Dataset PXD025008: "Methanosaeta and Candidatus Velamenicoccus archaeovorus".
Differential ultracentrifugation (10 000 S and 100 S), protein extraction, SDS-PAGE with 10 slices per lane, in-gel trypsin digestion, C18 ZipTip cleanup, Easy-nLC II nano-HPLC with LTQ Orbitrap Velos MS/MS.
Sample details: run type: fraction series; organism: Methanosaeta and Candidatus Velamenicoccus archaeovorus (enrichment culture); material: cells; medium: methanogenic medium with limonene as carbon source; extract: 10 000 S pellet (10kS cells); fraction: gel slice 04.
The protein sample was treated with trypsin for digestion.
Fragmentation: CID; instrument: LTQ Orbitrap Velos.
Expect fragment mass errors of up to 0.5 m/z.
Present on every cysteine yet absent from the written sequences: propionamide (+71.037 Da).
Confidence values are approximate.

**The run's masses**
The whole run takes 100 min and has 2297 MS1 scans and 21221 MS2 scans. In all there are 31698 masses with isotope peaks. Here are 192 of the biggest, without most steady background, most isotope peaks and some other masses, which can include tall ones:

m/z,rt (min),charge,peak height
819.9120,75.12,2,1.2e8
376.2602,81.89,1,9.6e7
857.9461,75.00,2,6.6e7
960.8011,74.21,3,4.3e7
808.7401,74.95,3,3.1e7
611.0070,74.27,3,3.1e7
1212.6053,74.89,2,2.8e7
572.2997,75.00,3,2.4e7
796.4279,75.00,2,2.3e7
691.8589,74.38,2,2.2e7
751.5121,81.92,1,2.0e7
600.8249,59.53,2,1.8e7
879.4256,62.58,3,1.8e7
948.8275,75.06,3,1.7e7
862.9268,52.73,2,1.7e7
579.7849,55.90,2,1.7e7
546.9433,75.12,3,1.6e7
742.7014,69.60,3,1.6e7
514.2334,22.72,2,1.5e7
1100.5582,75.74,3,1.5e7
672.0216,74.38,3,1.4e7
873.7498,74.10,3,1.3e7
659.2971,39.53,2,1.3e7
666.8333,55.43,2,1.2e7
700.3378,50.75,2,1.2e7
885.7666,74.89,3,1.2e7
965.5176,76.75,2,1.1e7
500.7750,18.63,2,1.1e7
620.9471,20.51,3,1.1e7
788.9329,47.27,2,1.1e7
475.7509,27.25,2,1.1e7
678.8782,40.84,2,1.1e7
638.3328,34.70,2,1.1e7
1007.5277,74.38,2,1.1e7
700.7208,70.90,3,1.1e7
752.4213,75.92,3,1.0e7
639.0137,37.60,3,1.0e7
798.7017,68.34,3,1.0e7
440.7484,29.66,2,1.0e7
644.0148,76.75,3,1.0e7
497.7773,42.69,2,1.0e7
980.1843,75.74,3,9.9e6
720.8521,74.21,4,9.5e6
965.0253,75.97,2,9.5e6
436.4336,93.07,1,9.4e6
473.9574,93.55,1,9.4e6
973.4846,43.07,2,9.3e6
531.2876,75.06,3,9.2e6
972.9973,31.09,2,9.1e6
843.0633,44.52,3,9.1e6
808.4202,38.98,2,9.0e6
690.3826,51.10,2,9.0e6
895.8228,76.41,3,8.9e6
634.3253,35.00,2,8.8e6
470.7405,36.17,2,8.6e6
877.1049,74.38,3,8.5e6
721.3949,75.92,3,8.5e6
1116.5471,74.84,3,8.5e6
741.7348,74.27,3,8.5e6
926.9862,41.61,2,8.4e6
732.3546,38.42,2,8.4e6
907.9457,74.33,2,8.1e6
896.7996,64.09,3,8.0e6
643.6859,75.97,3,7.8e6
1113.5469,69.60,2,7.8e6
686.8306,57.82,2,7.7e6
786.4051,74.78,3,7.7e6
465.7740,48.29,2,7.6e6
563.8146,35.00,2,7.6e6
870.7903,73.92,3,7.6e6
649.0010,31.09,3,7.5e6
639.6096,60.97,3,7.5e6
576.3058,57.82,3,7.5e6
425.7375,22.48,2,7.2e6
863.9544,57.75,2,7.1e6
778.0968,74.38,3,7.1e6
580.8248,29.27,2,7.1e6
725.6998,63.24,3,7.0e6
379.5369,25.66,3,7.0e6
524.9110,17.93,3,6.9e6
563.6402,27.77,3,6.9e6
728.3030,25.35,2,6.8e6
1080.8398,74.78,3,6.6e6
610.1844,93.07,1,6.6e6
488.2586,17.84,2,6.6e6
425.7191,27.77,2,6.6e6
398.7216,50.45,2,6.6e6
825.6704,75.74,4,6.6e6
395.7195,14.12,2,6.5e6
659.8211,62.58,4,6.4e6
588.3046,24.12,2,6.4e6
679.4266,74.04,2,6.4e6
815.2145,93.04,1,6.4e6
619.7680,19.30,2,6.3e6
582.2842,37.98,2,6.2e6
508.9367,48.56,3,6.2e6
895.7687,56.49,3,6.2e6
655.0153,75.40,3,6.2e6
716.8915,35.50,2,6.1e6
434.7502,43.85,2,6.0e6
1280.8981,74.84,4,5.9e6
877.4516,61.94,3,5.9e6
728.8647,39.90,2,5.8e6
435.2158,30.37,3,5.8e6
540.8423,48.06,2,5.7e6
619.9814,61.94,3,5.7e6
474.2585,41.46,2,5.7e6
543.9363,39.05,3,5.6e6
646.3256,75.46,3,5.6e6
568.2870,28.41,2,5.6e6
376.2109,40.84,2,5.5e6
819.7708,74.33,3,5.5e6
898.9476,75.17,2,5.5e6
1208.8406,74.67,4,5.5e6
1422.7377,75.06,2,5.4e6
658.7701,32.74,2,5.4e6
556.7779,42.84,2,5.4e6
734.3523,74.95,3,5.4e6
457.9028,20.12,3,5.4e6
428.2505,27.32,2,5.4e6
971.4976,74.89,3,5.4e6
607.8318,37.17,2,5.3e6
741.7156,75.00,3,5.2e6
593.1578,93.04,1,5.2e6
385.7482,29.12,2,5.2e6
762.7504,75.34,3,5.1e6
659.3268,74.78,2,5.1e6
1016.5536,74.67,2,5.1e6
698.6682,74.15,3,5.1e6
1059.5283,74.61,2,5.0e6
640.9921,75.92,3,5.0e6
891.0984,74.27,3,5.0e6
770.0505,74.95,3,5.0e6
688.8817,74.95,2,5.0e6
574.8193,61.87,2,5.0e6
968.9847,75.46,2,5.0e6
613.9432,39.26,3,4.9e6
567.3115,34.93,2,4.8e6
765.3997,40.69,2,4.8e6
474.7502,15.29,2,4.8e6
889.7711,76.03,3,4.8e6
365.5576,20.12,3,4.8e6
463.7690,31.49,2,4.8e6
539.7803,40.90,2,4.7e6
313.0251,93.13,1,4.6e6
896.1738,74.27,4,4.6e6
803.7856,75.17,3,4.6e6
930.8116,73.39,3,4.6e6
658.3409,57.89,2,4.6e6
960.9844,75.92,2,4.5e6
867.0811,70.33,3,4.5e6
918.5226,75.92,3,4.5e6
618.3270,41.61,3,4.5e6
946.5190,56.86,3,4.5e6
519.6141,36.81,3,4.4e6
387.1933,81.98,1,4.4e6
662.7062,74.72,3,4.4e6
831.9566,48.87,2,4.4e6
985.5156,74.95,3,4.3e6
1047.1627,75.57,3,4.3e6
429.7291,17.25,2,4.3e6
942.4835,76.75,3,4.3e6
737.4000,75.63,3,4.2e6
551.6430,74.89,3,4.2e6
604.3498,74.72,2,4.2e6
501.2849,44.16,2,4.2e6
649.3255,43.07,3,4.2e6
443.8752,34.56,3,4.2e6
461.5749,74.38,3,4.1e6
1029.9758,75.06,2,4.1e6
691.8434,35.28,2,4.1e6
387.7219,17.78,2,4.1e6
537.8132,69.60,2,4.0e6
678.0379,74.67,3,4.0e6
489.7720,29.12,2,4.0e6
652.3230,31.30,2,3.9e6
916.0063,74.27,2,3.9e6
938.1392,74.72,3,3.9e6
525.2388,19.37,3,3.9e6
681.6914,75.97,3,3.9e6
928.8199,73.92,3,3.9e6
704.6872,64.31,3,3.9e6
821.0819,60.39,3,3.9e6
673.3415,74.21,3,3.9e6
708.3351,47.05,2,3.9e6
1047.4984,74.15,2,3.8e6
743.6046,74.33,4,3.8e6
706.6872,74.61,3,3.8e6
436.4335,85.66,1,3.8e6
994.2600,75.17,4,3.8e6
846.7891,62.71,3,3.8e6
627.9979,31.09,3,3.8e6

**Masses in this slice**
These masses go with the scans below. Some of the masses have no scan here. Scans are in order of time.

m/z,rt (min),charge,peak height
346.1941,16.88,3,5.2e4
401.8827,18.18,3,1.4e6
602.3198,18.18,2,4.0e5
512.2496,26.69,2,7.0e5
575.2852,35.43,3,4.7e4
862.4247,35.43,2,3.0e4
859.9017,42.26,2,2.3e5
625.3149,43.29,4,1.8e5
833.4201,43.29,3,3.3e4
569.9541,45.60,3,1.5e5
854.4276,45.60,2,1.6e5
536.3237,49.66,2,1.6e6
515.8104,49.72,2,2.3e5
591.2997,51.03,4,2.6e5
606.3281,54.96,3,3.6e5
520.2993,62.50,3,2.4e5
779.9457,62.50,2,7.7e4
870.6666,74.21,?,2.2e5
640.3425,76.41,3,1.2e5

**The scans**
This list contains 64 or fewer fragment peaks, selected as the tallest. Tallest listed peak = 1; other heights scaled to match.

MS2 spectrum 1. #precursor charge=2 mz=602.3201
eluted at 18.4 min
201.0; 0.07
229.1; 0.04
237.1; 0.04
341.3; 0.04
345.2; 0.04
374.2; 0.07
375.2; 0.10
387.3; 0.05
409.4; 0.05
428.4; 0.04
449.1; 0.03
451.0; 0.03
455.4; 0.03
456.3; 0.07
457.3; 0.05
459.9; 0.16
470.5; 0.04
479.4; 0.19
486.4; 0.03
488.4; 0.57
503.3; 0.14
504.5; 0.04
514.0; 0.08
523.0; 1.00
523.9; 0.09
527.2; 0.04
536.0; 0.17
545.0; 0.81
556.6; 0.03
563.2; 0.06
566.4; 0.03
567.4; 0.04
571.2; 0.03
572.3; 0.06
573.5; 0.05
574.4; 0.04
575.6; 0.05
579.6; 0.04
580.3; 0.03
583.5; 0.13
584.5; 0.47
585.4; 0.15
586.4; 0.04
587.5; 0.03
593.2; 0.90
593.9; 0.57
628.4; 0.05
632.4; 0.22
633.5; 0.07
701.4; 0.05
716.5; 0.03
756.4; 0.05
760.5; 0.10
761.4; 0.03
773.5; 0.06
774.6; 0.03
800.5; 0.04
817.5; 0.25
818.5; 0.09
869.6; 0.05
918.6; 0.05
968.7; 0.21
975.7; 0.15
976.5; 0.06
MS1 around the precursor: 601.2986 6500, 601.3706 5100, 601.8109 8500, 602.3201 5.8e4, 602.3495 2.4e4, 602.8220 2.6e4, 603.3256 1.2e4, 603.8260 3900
Assigned peaks:
y3	375.2
y4	503.3
y5	632.4
y6	760.5
y7	817.5
y8	918.6
y8++	459.9
y9	975.7
y9++	488.4
y10++	545.0
b2	229.1
b4	387.3
b6	572.3
b7	701.4
y7-NH3	800.5
y9-H2O++	479.4
y10-H2O++	536.0
prec-H2O++	593.2
y4 13C	504.5
y5 13C	633.5
y6 13C	761.4
y7 13C	818.5
y9 13C	976.5
Candidate: DLGTGKEQSIR
ID confidence: firm

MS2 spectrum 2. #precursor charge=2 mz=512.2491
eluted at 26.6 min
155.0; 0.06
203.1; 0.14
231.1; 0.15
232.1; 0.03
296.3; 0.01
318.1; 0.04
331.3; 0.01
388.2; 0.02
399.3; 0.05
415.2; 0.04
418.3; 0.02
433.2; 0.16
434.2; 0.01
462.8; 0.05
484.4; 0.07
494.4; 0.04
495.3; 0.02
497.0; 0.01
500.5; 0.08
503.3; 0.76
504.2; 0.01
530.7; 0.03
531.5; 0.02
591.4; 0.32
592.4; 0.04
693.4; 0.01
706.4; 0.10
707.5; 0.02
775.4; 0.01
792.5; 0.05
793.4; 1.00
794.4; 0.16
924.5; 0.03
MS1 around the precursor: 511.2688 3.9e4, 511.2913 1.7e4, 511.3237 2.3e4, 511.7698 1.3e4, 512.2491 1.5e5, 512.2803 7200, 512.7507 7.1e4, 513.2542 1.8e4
Assigned peaks:
y3	331.3
y4	494.4
y5	591.4
y6	706.4
y7	793.4
y8	924.5
y8++	462.8
b2	231.1
b3	318.1
b4	433.2
b6	693.4
b7	792.5
b4-H2O	415.2
a2	203.1
prec-H2O++	503.3
b4 13C	434.2
y4 13C	495.3
y5 13C	592.4
y6 13C	707.5
y7 13C	794.4
Candidate: VMSDPYVGR
ID confidence: firm

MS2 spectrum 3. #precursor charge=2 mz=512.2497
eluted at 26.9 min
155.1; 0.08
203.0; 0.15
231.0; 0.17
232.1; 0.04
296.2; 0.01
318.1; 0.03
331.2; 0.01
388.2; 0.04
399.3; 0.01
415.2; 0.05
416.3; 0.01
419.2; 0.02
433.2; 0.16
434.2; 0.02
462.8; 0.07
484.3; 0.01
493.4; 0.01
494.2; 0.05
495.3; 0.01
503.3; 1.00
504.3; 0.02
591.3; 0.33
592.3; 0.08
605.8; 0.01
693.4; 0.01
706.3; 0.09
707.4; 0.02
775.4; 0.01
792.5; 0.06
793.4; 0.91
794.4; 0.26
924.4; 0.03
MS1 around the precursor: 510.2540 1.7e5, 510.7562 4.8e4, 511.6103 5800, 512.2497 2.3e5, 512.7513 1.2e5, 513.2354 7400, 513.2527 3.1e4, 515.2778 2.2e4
The same precursor as scan 2 and at about the same time. The peaks in common include scan 2's b7, y3, y4, y5, y6, y7, y8 and y8++.
Assigned peaks:
y3	331.2
y4	494.2
y5	591.3
y6	706.3
y7	793.4
y8	924.4
y8++	462.8
b2	231.0
b3	318.1
b4	433.2
b6	693.4
b7	792.5
y7-H2O++	388.2
b4-H2O	415.2
a2	203.0
prec-H2O++	503.3
b4-H2O 13C	416.3
b4 13C	434.2
y4 13C	495.3
y5 13C	592.3
y6 13C	707.4
y7 13C	794.4
Candidate: VMSDPYVGR
ID confidence: firm

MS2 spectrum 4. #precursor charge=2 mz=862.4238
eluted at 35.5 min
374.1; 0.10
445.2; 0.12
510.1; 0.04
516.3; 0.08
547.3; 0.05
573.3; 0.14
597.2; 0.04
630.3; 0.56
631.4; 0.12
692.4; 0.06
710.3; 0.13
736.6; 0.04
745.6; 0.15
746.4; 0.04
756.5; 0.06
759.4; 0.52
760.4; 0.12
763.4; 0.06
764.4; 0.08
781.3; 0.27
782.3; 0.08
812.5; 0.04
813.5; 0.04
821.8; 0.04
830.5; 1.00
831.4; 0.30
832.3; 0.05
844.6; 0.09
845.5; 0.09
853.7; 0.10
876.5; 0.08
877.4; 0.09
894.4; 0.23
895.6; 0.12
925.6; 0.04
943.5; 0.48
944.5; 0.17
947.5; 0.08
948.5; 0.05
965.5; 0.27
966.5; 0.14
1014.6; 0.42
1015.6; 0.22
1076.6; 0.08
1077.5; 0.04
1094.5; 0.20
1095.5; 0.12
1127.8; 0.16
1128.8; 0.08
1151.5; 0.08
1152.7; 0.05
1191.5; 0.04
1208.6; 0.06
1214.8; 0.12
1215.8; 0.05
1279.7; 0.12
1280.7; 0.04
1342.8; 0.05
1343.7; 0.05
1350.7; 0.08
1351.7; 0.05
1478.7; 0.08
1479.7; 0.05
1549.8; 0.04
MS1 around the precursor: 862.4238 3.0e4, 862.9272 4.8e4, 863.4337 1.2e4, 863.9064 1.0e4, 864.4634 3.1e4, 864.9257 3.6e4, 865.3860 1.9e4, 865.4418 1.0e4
Assigned peaks:
y3	374.1
y4	445.2
y5	516.3
y6	573.3
y7	630.3
y8	759.4
y9	830.5
y10	943.5
y11	1014.6
y12	1127.8
y13	1214.8
y14	1342.8
y15++	745.6
b4	510.1
b5	597.2
b6	710.3
b7	781.3
b8	894.4
b9	965.5
b10	1094.5
b11	1151.5
b12	1208.6
b13	1279.7
b14	1350.7
b15	1478.7
b16	1549.8
y9-H2O	812.5
y10-H2O	925.6
b6-H2O	692.4
b7-H2O	763.4
b7-NH3	764.4
b8-H2O	876.5
b8-NH3	877.4
b9-H2O	947.5
b10-H2O	1076.6
b12-NH3	1191.5
prec-H2O++	853.7
y7 13C	631.4
y8 13C	760.4
b7 13C	782.3
y9 13C	831.4
b8 13C	895.6
y10 13C	944.5
b9 13C	966.5
y11 13C	1015.6
b10 13C	1095.5
y12 13C	1128.8
b11 13C	1152.7
y13 13C	1215.8
b13 13C	1280.7
y14 13C	1343.7
b14 13C	1351.7
b15 13C	1479.7
Candidate: YAM(+15.99)QSLALAEGGAAQAR
ID confidence: firm

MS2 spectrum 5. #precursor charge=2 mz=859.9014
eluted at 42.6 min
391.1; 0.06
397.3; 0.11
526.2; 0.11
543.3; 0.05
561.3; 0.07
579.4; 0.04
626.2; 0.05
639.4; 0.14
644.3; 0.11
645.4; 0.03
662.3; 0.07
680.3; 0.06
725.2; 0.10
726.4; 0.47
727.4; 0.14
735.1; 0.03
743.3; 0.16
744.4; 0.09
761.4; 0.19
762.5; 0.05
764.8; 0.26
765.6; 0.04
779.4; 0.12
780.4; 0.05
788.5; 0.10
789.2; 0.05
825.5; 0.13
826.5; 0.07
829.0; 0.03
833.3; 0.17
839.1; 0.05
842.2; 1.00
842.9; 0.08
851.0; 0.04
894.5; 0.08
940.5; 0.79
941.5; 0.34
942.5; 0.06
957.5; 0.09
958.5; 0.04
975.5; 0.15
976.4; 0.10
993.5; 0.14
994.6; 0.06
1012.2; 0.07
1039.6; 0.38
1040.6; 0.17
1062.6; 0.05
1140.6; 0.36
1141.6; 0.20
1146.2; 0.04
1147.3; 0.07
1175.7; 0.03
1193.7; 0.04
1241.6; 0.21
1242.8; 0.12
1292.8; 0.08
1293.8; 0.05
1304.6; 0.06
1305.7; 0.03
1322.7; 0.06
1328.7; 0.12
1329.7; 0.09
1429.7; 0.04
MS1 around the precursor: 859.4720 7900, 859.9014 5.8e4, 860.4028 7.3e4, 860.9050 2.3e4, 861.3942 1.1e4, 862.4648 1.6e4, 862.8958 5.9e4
Assigned peaks:
y3	397.3
y4	526.2
y5	639.4
y6	726.4
y7	825.5
y8	940.5
y9	1039.6
y10	1140.6
y11	1241.6
y12	1328.7
y13	1429.7
b4	391.1
b6	579.4
b7	680.3
b8	779.4
b9	894.5
b10	993.5
b12	1193.7
b13	1322.7
b6-H2O	561.3
b7-H2O	662.3
b8-H2O	761.4
b10-H2O	975.5
b11-H2O	1062.6
b12-H2O	1175.7
b13-H2O	1304.6
prec-H2O++	851.0
y6 13C	727.4
b8-H2O 13C	762.5
b8 13C	780.4
y7 13C	826.5
y8 13C	941.5
b10-H2O 13C	976.4
b10 13C	994.6
y9 13C	1040.6
y10 13C	1141.6
y11 13C	1242.8
y12 13C	1329.7
Candidate: SSDTSTTVDVSLESYK
ID confidence: firm

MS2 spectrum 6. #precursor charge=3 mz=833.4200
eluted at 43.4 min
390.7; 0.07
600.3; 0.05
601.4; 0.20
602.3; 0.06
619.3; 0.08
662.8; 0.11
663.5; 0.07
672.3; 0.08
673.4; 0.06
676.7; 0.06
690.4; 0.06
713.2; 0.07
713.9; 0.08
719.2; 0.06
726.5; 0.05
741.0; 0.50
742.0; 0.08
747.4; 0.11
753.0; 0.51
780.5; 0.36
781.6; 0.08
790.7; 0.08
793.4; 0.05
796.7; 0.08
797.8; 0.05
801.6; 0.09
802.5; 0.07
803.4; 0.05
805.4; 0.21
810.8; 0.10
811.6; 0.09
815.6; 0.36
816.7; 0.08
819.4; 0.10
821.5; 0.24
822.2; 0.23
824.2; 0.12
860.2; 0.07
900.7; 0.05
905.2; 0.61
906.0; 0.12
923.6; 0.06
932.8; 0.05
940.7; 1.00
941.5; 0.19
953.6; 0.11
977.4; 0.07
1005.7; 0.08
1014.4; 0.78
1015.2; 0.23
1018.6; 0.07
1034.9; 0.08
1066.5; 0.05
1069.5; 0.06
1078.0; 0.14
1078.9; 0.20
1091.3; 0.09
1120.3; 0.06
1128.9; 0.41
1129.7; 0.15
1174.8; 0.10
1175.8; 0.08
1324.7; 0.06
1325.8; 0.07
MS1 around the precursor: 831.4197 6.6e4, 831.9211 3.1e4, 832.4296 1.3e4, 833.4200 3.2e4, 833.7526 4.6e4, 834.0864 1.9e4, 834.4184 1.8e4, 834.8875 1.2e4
Assigned peaks:
y7	780.5
y12	1324.7
y12++	662.8
y13++	741.0
y14++	805.4
y16++	905.2
y17++	940.7
y18++	1014.4
y19++	1078.0
y20++	1128.9
y20+++	753.0
y21+++	790.7
b5	619.3
b6	690.4
b7	819.4
b9	1018.6
b10	1174.8
b14++	810.8
b15++	860.2
b19++	1091.3
b5-H2O	601.4
b6-H2O	672.3
b14-H2O++ or b7-H2O	801.6
y7 13C	781.6
b10 13C	1175.8
Candidate: EITQFAEAQRPQGYVPHDLGNK
ID confidence: firm

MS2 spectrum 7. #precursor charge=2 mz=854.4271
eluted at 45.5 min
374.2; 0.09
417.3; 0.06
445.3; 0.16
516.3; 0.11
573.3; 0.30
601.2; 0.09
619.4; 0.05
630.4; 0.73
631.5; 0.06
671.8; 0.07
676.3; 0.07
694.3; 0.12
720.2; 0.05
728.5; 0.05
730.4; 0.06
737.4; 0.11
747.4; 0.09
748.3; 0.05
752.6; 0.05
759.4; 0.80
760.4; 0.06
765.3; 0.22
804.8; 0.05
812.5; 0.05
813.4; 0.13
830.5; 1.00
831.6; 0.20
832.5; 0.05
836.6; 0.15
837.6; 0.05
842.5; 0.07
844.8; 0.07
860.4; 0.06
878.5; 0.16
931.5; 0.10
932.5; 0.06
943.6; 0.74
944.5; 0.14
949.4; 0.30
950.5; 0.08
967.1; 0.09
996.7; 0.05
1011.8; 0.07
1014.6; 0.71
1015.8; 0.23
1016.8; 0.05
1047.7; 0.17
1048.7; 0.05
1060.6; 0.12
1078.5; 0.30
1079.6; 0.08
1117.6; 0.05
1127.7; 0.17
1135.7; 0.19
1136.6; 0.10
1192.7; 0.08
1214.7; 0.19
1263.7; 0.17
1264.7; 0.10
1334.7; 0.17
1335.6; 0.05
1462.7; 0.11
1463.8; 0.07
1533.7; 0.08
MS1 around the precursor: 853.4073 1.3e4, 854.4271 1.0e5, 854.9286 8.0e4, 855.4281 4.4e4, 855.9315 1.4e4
Relative to scan 4, the neutral mass is about 15.99 Da lighter. The peaks in common include that scan's y6, y7, y8, y9, y10, y11, y12 and y13. Shifted by that mass: scan 4's b6 to 694.3, b7 to 765.3, b8 to 878.5, b9 to 949.4, b10 to 1078.5.
Assigned peaks:
y3	374.2
y4	445.3
y5	516.3
y6	573.3
y7	630.4
y8	759.4
y9	830.5
y10	943.6
y11	1014.6
y12	1127.7
y13	1214.7
b6	694.3
b7	765.3
b8	878.5
b9	949.4
b10	1078.5
b11	1135.7
b12	1192.7
b13	1263.7
b14	1334.7
b15	1462.7
b16	1533.7
y9-H2O	812.5
y9-NH3	813.4
y11-H2O	996.7
y15-H2O++	728.5
b6-H2O	676.3
b7-H2O	747.4
b8-H2O	860.4
b9-H2O	931.5
b10-H2O	1060.6
b11-H2O	1117.6
a7 or y15++	737.4
y7 13C	631.5
y8 13C	760.4
y9 13C	831.6
y10 13C	944.5
b9 13C	950.5
b10 13C	1079.6
b11 13C	1136.6
b13 13C	1264.7
b14 13C	1335.6
b15 13C	1463.8
Candidate: YAMQSLALAEGGAAQAR
ID confidence: firm

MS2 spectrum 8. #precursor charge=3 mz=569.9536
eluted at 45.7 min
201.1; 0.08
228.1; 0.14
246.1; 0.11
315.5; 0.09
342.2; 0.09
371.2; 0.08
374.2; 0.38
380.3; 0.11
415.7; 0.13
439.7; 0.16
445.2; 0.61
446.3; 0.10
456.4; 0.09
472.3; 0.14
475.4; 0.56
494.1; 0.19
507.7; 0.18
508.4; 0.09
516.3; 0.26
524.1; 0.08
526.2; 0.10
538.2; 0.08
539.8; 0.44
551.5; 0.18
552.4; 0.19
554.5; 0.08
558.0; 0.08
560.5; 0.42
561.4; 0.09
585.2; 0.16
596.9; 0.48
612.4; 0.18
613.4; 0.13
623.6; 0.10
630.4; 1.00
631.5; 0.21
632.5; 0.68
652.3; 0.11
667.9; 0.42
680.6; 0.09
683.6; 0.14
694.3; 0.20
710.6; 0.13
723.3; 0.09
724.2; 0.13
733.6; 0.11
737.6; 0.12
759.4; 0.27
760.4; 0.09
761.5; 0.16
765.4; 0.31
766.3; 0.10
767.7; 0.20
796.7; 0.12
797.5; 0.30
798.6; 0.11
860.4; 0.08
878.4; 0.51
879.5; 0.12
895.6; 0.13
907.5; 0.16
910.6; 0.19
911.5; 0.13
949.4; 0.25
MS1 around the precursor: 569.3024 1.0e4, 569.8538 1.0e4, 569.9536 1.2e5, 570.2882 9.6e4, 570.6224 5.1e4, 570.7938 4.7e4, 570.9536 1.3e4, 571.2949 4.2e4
Same neutral mass as scan 7, in a different charge state and at about the same time. Shared peaks include scan 7's b7, b8, b9, y3, y4, y5, y7 and y8.
Assigned peaks:
y2	246.1
y3	374.2
y4	445.2
y5	516.3
y7	630.4
y8	759.4
y8++	380.3
y9++	415.7
y10++	472.3
y11++	507.7
y15++	737.6
b6	694.3
b7	765.4
b8	878.4
b8++	439.7
b9	949.4
b9++	475.4
b10++	539.8
b12++	596.9
b13++	632.5
b14++	667.9
y2-H2O	228.1
b8-H2O	860.4
y4 13C	446.3
y7 13C	631.5
y8 13C	760.4
b7 13C	766.3
b8 13C	879.5
Candidate: YAMQSLALAEGGAAQAR
ID confidence: firm

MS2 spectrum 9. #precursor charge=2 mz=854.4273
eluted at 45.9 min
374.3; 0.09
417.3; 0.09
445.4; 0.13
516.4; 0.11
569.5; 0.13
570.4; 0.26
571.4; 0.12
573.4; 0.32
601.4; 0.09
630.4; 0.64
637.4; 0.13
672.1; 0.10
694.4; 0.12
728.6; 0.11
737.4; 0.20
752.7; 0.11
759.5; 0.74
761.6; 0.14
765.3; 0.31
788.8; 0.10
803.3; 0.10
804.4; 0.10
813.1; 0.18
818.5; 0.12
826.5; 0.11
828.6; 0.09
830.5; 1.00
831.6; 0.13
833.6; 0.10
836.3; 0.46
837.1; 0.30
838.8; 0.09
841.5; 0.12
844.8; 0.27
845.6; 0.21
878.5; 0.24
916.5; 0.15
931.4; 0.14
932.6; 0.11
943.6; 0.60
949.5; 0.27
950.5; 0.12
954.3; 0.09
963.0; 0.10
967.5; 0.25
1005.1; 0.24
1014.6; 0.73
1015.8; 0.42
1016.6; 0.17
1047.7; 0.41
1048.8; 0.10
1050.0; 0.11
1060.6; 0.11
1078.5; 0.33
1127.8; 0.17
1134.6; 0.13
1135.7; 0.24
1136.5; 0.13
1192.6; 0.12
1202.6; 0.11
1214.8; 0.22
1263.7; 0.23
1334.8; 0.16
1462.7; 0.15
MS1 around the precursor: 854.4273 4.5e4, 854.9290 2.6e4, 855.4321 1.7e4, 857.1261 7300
The same precursor as scan 7 and at about the same time. Shared peaks include scan 7's y6, y7, y8, y9, y10, y11, y12 and y13.
Assigned peaks:
y3	374.3
y4	445.4
y5	516.4
y6	573.4
y7	630.4
y8	759.5
y9	830.5
y10	943.6
y11	1014.6
y12	1127.8
y13	1214.8
y14++	672.1
b6	694.4
b7	765.3
b8	878.5
b9	949.5
b10	1078.5
b11	1135.7
b12	1192.6
b13	1263.7
b14	1334.8
b15	1462.7
b10-H2O	1060.6
a7 or y15++	737.4
y9 13C	831.6
b9 13C	950.5
Candidate: YAMQSLALAEGGAAQAR
ID confidence: firm

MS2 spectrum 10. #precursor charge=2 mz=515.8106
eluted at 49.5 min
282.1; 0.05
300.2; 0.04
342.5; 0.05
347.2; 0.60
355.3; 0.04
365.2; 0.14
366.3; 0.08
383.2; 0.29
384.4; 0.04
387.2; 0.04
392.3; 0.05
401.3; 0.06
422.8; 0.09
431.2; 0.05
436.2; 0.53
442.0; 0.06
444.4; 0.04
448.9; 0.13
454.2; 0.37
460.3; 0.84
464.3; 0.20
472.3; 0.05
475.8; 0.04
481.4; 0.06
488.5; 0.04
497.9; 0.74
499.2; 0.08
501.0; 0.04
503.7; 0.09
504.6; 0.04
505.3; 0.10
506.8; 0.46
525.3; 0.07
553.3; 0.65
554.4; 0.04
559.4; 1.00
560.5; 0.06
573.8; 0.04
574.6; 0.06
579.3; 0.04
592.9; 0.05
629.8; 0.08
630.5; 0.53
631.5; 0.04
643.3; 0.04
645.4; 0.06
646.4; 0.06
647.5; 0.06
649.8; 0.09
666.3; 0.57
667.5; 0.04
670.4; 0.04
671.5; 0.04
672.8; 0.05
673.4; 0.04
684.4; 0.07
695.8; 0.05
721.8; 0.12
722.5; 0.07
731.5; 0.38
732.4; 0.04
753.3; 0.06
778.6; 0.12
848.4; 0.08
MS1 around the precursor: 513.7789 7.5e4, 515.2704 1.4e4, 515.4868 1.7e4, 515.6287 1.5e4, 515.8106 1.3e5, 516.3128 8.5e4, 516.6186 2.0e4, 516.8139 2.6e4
Assigned peaks:
y3	347.2
y4	460.3
y5	559.4
y6	630.5
y7	731.5
y8++	422.8
b3	300.2
b4	401.3
b5	472.3
b7	684.4
b3-H2O	282.1
b4-H2O	383.2
b5-H2O	454.2
b6-H2O	553.3
b7-H2O	666.3
b8-H2O	753.3
prec-H2O++	506.8
b4-H2O 13C	384.4
b6-H2O 13C	554.4
y5 13C	560.5
y6 13C	631.5
b7-H2O 13C	667.5
y7 13C	732.4
Candidate: EGLTAVISLK
ID confidence: firm

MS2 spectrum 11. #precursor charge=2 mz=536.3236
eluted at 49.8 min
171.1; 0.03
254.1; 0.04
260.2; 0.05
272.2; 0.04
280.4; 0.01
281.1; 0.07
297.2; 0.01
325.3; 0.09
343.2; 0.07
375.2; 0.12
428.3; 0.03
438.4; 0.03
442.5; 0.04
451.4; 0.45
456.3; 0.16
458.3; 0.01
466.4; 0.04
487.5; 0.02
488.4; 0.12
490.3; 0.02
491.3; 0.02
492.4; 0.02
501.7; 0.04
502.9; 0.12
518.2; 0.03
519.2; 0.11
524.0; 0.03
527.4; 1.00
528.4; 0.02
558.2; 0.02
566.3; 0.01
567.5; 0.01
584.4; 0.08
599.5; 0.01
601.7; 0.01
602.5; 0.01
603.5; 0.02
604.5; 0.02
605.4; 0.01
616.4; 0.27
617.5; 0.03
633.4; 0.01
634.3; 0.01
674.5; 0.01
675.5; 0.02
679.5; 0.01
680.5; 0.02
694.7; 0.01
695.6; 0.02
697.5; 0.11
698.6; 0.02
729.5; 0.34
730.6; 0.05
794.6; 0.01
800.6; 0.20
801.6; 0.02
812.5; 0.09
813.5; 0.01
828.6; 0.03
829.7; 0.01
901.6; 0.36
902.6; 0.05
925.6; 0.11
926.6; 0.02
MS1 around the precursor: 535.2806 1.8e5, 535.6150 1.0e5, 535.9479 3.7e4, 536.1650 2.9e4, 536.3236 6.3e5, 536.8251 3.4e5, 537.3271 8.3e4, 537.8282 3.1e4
Assigned peaks:
y2	260.2
y3	375.2
y4	488.4
y5	616.4
y6	729.5
y7	800.6
y8	901.6
y8++	451.4
b2	171.1
b3	272.2
b4	343.2
b5	456.3
b6	584.4
b7	697.5
b8	812.5
b9	925.6
b3-H2O	254.1
b4-H2O	325.3
b5-H2O	438.4
a5	428.3
prec-H2O++	527.4
y5 13C	617.5
b7 13C	698.6
y6 13C	730.6
y7 13C	801.6
b8 13C	813.5
y8 13C	902.6
b9 13C	926.6
Candidate: GITAIQLDLK
ID confidence: firm

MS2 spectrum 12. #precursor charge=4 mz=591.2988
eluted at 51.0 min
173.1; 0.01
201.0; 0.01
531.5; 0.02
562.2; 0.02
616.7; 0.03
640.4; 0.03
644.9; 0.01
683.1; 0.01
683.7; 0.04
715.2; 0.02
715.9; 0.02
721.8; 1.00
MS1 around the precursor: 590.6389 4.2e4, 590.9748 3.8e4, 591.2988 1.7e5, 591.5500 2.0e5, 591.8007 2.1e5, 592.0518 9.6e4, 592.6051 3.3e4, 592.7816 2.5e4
Assigned peaks:
y10++	531.5
y16+++	562.2
y18+++	640.4
y20+++	721.8
Candidate: SIDEAYHEEGGIAILHGNLAPR
ID confidence: good

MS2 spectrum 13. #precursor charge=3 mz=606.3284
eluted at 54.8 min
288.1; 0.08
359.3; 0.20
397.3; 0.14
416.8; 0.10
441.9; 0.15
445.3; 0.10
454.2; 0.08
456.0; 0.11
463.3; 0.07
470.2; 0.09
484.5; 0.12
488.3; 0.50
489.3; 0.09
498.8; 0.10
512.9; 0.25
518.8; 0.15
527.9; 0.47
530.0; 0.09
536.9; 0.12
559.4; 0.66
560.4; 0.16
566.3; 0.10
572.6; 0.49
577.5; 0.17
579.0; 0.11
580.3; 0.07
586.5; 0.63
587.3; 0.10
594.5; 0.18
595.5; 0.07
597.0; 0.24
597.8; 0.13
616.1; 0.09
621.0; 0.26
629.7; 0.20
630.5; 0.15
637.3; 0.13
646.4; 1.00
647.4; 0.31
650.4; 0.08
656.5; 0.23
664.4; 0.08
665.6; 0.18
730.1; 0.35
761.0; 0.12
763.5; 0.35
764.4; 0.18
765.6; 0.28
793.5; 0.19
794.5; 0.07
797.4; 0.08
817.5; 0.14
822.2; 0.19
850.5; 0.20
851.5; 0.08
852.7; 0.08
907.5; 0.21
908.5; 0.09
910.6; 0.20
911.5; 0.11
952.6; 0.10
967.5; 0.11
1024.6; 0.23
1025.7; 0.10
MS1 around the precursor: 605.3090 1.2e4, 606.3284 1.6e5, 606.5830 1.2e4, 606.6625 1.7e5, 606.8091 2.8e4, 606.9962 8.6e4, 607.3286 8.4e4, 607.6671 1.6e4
Assigned peaks:
y2	288.1
y4	559.4
y5	656.5
y6	793.5
y7	907.5
y7++	454.2
y9++	577.5
b4	470.2
b6	664.4
b8	910.6
b8++	456.0
b9	1024.6
b9++	512.9
b13++	765.6
b14++	822.2
b6-H2O	646.4
b10-H2O++	572.6
b11-H2O++	621.0
y6++ or b7-H2O++	397.3
y4 13C	560.4
b6-H2O 13C	647.4
y6 13C	794.5
y7 13C	908.5
b8 13C	911.5
b9 13C	1025.7
Candidate: GWLLHGFVNHPDRLR
ID confidence: fair

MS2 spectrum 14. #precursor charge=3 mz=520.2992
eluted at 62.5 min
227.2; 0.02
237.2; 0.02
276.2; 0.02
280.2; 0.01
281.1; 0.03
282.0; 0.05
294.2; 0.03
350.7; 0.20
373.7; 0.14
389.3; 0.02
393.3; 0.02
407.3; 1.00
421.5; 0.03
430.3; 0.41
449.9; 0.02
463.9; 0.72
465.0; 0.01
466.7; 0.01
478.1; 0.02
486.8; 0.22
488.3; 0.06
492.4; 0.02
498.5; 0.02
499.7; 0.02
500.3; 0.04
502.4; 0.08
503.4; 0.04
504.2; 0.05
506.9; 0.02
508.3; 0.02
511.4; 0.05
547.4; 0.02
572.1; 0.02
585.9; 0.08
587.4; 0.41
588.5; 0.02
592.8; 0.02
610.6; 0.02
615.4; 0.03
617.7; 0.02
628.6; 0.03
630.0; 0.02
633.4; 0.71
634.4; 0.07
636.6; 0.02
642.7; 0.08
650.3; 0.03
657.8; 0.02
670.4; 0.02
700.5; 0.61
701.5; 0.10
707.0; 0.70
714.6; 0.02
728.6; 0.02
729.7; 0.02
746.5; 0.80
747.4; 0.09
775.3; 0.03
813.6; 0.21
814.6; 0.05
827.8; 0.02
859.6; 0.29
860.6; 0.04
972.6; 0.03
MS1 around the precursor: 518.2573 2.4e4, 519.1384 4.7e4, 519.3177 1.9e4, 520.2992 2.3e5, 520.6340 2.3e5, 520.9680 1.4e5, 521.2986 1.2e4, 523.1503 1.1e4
Assigned peaks:
y5	633.4
y6	746.5
y6++	373.7
y7	859.6
y7++	430.3
y8	972.6
y8++	486.8
b4	488.3
b5	587.4
b6	700.5
b6++	350.7
b7	813.6
b7++	407.3
b8++	463.9
b10++	585.9
b11++	642.7
b12++	707.0
y4-H2O	500.3
y5-H2O	615.4
b5 13C	588.5
y5 13C	634.4
b6 13C	701.5
y6 13C	747.4
b7 13C	814.6
y7 13C	860.6
Candidate: RPYAVILLDEIEK
ID confidence: firm

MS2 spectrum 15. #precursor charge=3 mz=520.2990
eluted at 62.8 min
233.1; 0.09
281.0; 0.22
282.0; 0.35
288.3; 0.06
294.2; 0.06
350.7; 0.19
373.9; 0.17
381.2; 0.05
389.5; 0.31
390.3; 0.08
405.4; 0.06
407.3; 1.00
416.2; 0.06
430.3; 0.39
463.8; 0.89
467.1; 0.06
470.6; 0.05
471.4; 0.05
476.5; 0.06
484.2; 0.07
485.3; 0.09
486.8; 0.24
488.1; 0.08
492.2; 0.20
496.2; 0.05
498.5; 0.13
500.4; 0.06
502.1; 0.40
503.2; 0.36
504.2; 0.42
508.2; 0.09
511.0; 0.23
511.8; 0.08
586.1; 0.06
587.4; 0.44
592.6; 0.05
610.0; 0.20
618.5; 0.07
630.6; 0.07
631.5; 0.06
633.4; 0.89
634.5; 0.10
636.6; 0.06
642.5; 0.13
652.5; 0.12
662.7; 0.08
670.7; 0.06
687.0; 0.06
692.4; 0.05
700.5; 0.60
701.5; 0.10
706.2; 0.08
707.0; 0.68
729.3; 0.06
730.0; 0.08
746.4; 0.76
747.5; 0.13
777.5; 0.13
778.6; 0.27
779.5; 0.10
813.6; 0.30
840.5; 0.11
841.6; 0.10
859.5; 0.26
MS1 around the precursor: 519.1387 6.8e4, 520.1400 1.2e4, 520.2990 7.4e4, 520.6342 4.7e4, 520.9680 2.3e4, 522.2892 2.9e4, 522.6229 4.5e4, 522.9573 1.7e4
The same precursor as scan 14 and at about the same time. Recurring here: scan 14's b11++, b12++, y5, y6, y6++, y7, y7++ and y8++.
Assigned peaks:
y3	389.5
y5	633.4
y6	746.4
y6++	373.9
y7	859.5
y7++	430.3
y8++	486.8
b5	587.4
b6	700.5
b6++	350.7
b7	813.6
b7++	407.3
b8++	463.8
b10++	586.1
b11++	642.5
b12++	707.0
y4-H2O	500.4
y5 13C	634.5
b6 13C	701.5
y6 13C	747.5
Candidate: RPYAVILLDEIEK
ID confidence: firm

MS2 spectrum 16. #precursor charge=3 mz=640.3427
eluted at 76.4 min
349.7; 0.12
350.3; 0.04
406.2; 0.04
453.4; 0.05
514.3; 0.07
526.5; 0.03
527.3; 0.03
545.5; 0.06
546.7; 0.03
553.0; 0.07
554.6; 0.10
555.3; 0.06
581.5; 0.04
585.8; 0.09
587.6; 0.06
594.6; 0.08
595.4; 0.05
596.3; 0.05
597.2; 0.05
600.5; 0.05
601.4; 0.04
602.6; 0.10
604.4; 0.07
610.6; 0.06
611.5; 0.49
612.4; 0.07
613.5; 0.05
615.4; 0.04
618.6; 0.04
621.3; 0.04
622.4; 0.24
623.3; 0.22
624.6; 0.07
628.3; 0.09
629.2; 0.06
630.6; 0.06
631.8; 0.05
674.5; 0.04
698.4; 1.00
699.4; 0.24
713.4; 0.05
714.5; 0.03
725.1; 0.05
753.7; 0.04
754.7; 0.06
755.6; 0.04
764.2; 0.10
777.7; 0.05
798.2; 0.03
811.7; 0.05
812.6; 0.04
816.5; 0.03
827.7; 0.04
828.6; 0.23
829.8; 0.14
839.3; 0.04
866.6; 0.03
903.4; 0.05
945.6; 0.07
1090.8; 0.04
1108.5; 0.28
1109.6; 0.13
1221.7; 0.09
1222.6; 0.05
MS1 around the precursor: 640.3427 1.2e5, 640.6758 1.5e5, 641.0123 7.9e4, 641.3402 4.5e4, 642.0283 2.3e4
Assigned peaks:
y4	514.3
y6	698.4
y6++	349.7
b8	945.6
b9	1108.5
b9++	554.6
b10	1221.7
b10++	611.5
y10-H2O++	585.8
b4-H2O	453.4
b6-H2O	713.4
b10-H2O++	602.6
y6 13C	699.4
b9 13C	1109.6
b10 13C	1222.6
Candidate: ELLDFIVDYLPSPLER
ID confidence: firm

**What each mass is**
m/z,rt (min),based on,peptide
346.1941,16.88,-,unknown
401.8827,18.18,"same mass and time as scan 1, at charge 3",DLGTGKEQSIR
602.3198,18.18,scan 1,DLGTGKEQSIR
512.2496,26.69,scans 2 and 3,VMSDPYVGR
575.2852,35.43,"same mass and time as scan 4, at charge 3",YAM(+15.99)QSLALAEGGAAQAR
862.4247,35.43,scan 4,YAM(+15.99)QSLALAEGGAAQAR
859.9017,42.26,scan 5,SSDTSTTVDVSLESYK
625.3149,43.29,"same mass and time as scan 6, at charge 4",EITQFAEAQRPQGYVPHDLGNK
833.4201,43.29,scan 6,EITQFAEAQRPQGYVPHDLGNK
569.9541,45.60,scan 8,YAMQSLALAEGGAAQAR
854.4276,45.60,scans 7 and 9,YAMQSLALAEGGAAQAR
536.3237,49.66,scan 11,GITAIQLDLK
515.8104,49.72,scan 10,EGLTAVISLK
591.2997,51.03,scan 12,SIDEAYHEEGGIAILHGNLAPR
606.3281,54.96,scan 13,GWLLHGFVNHPDRLR (uncertain)
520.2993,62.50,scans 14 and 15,RPYAVILLDEIEK
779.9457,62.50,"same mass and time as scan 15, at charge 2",RPYAVILLDEIEK
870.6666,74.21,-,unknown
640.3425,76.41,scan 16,ELLDFIVDYLPSPLER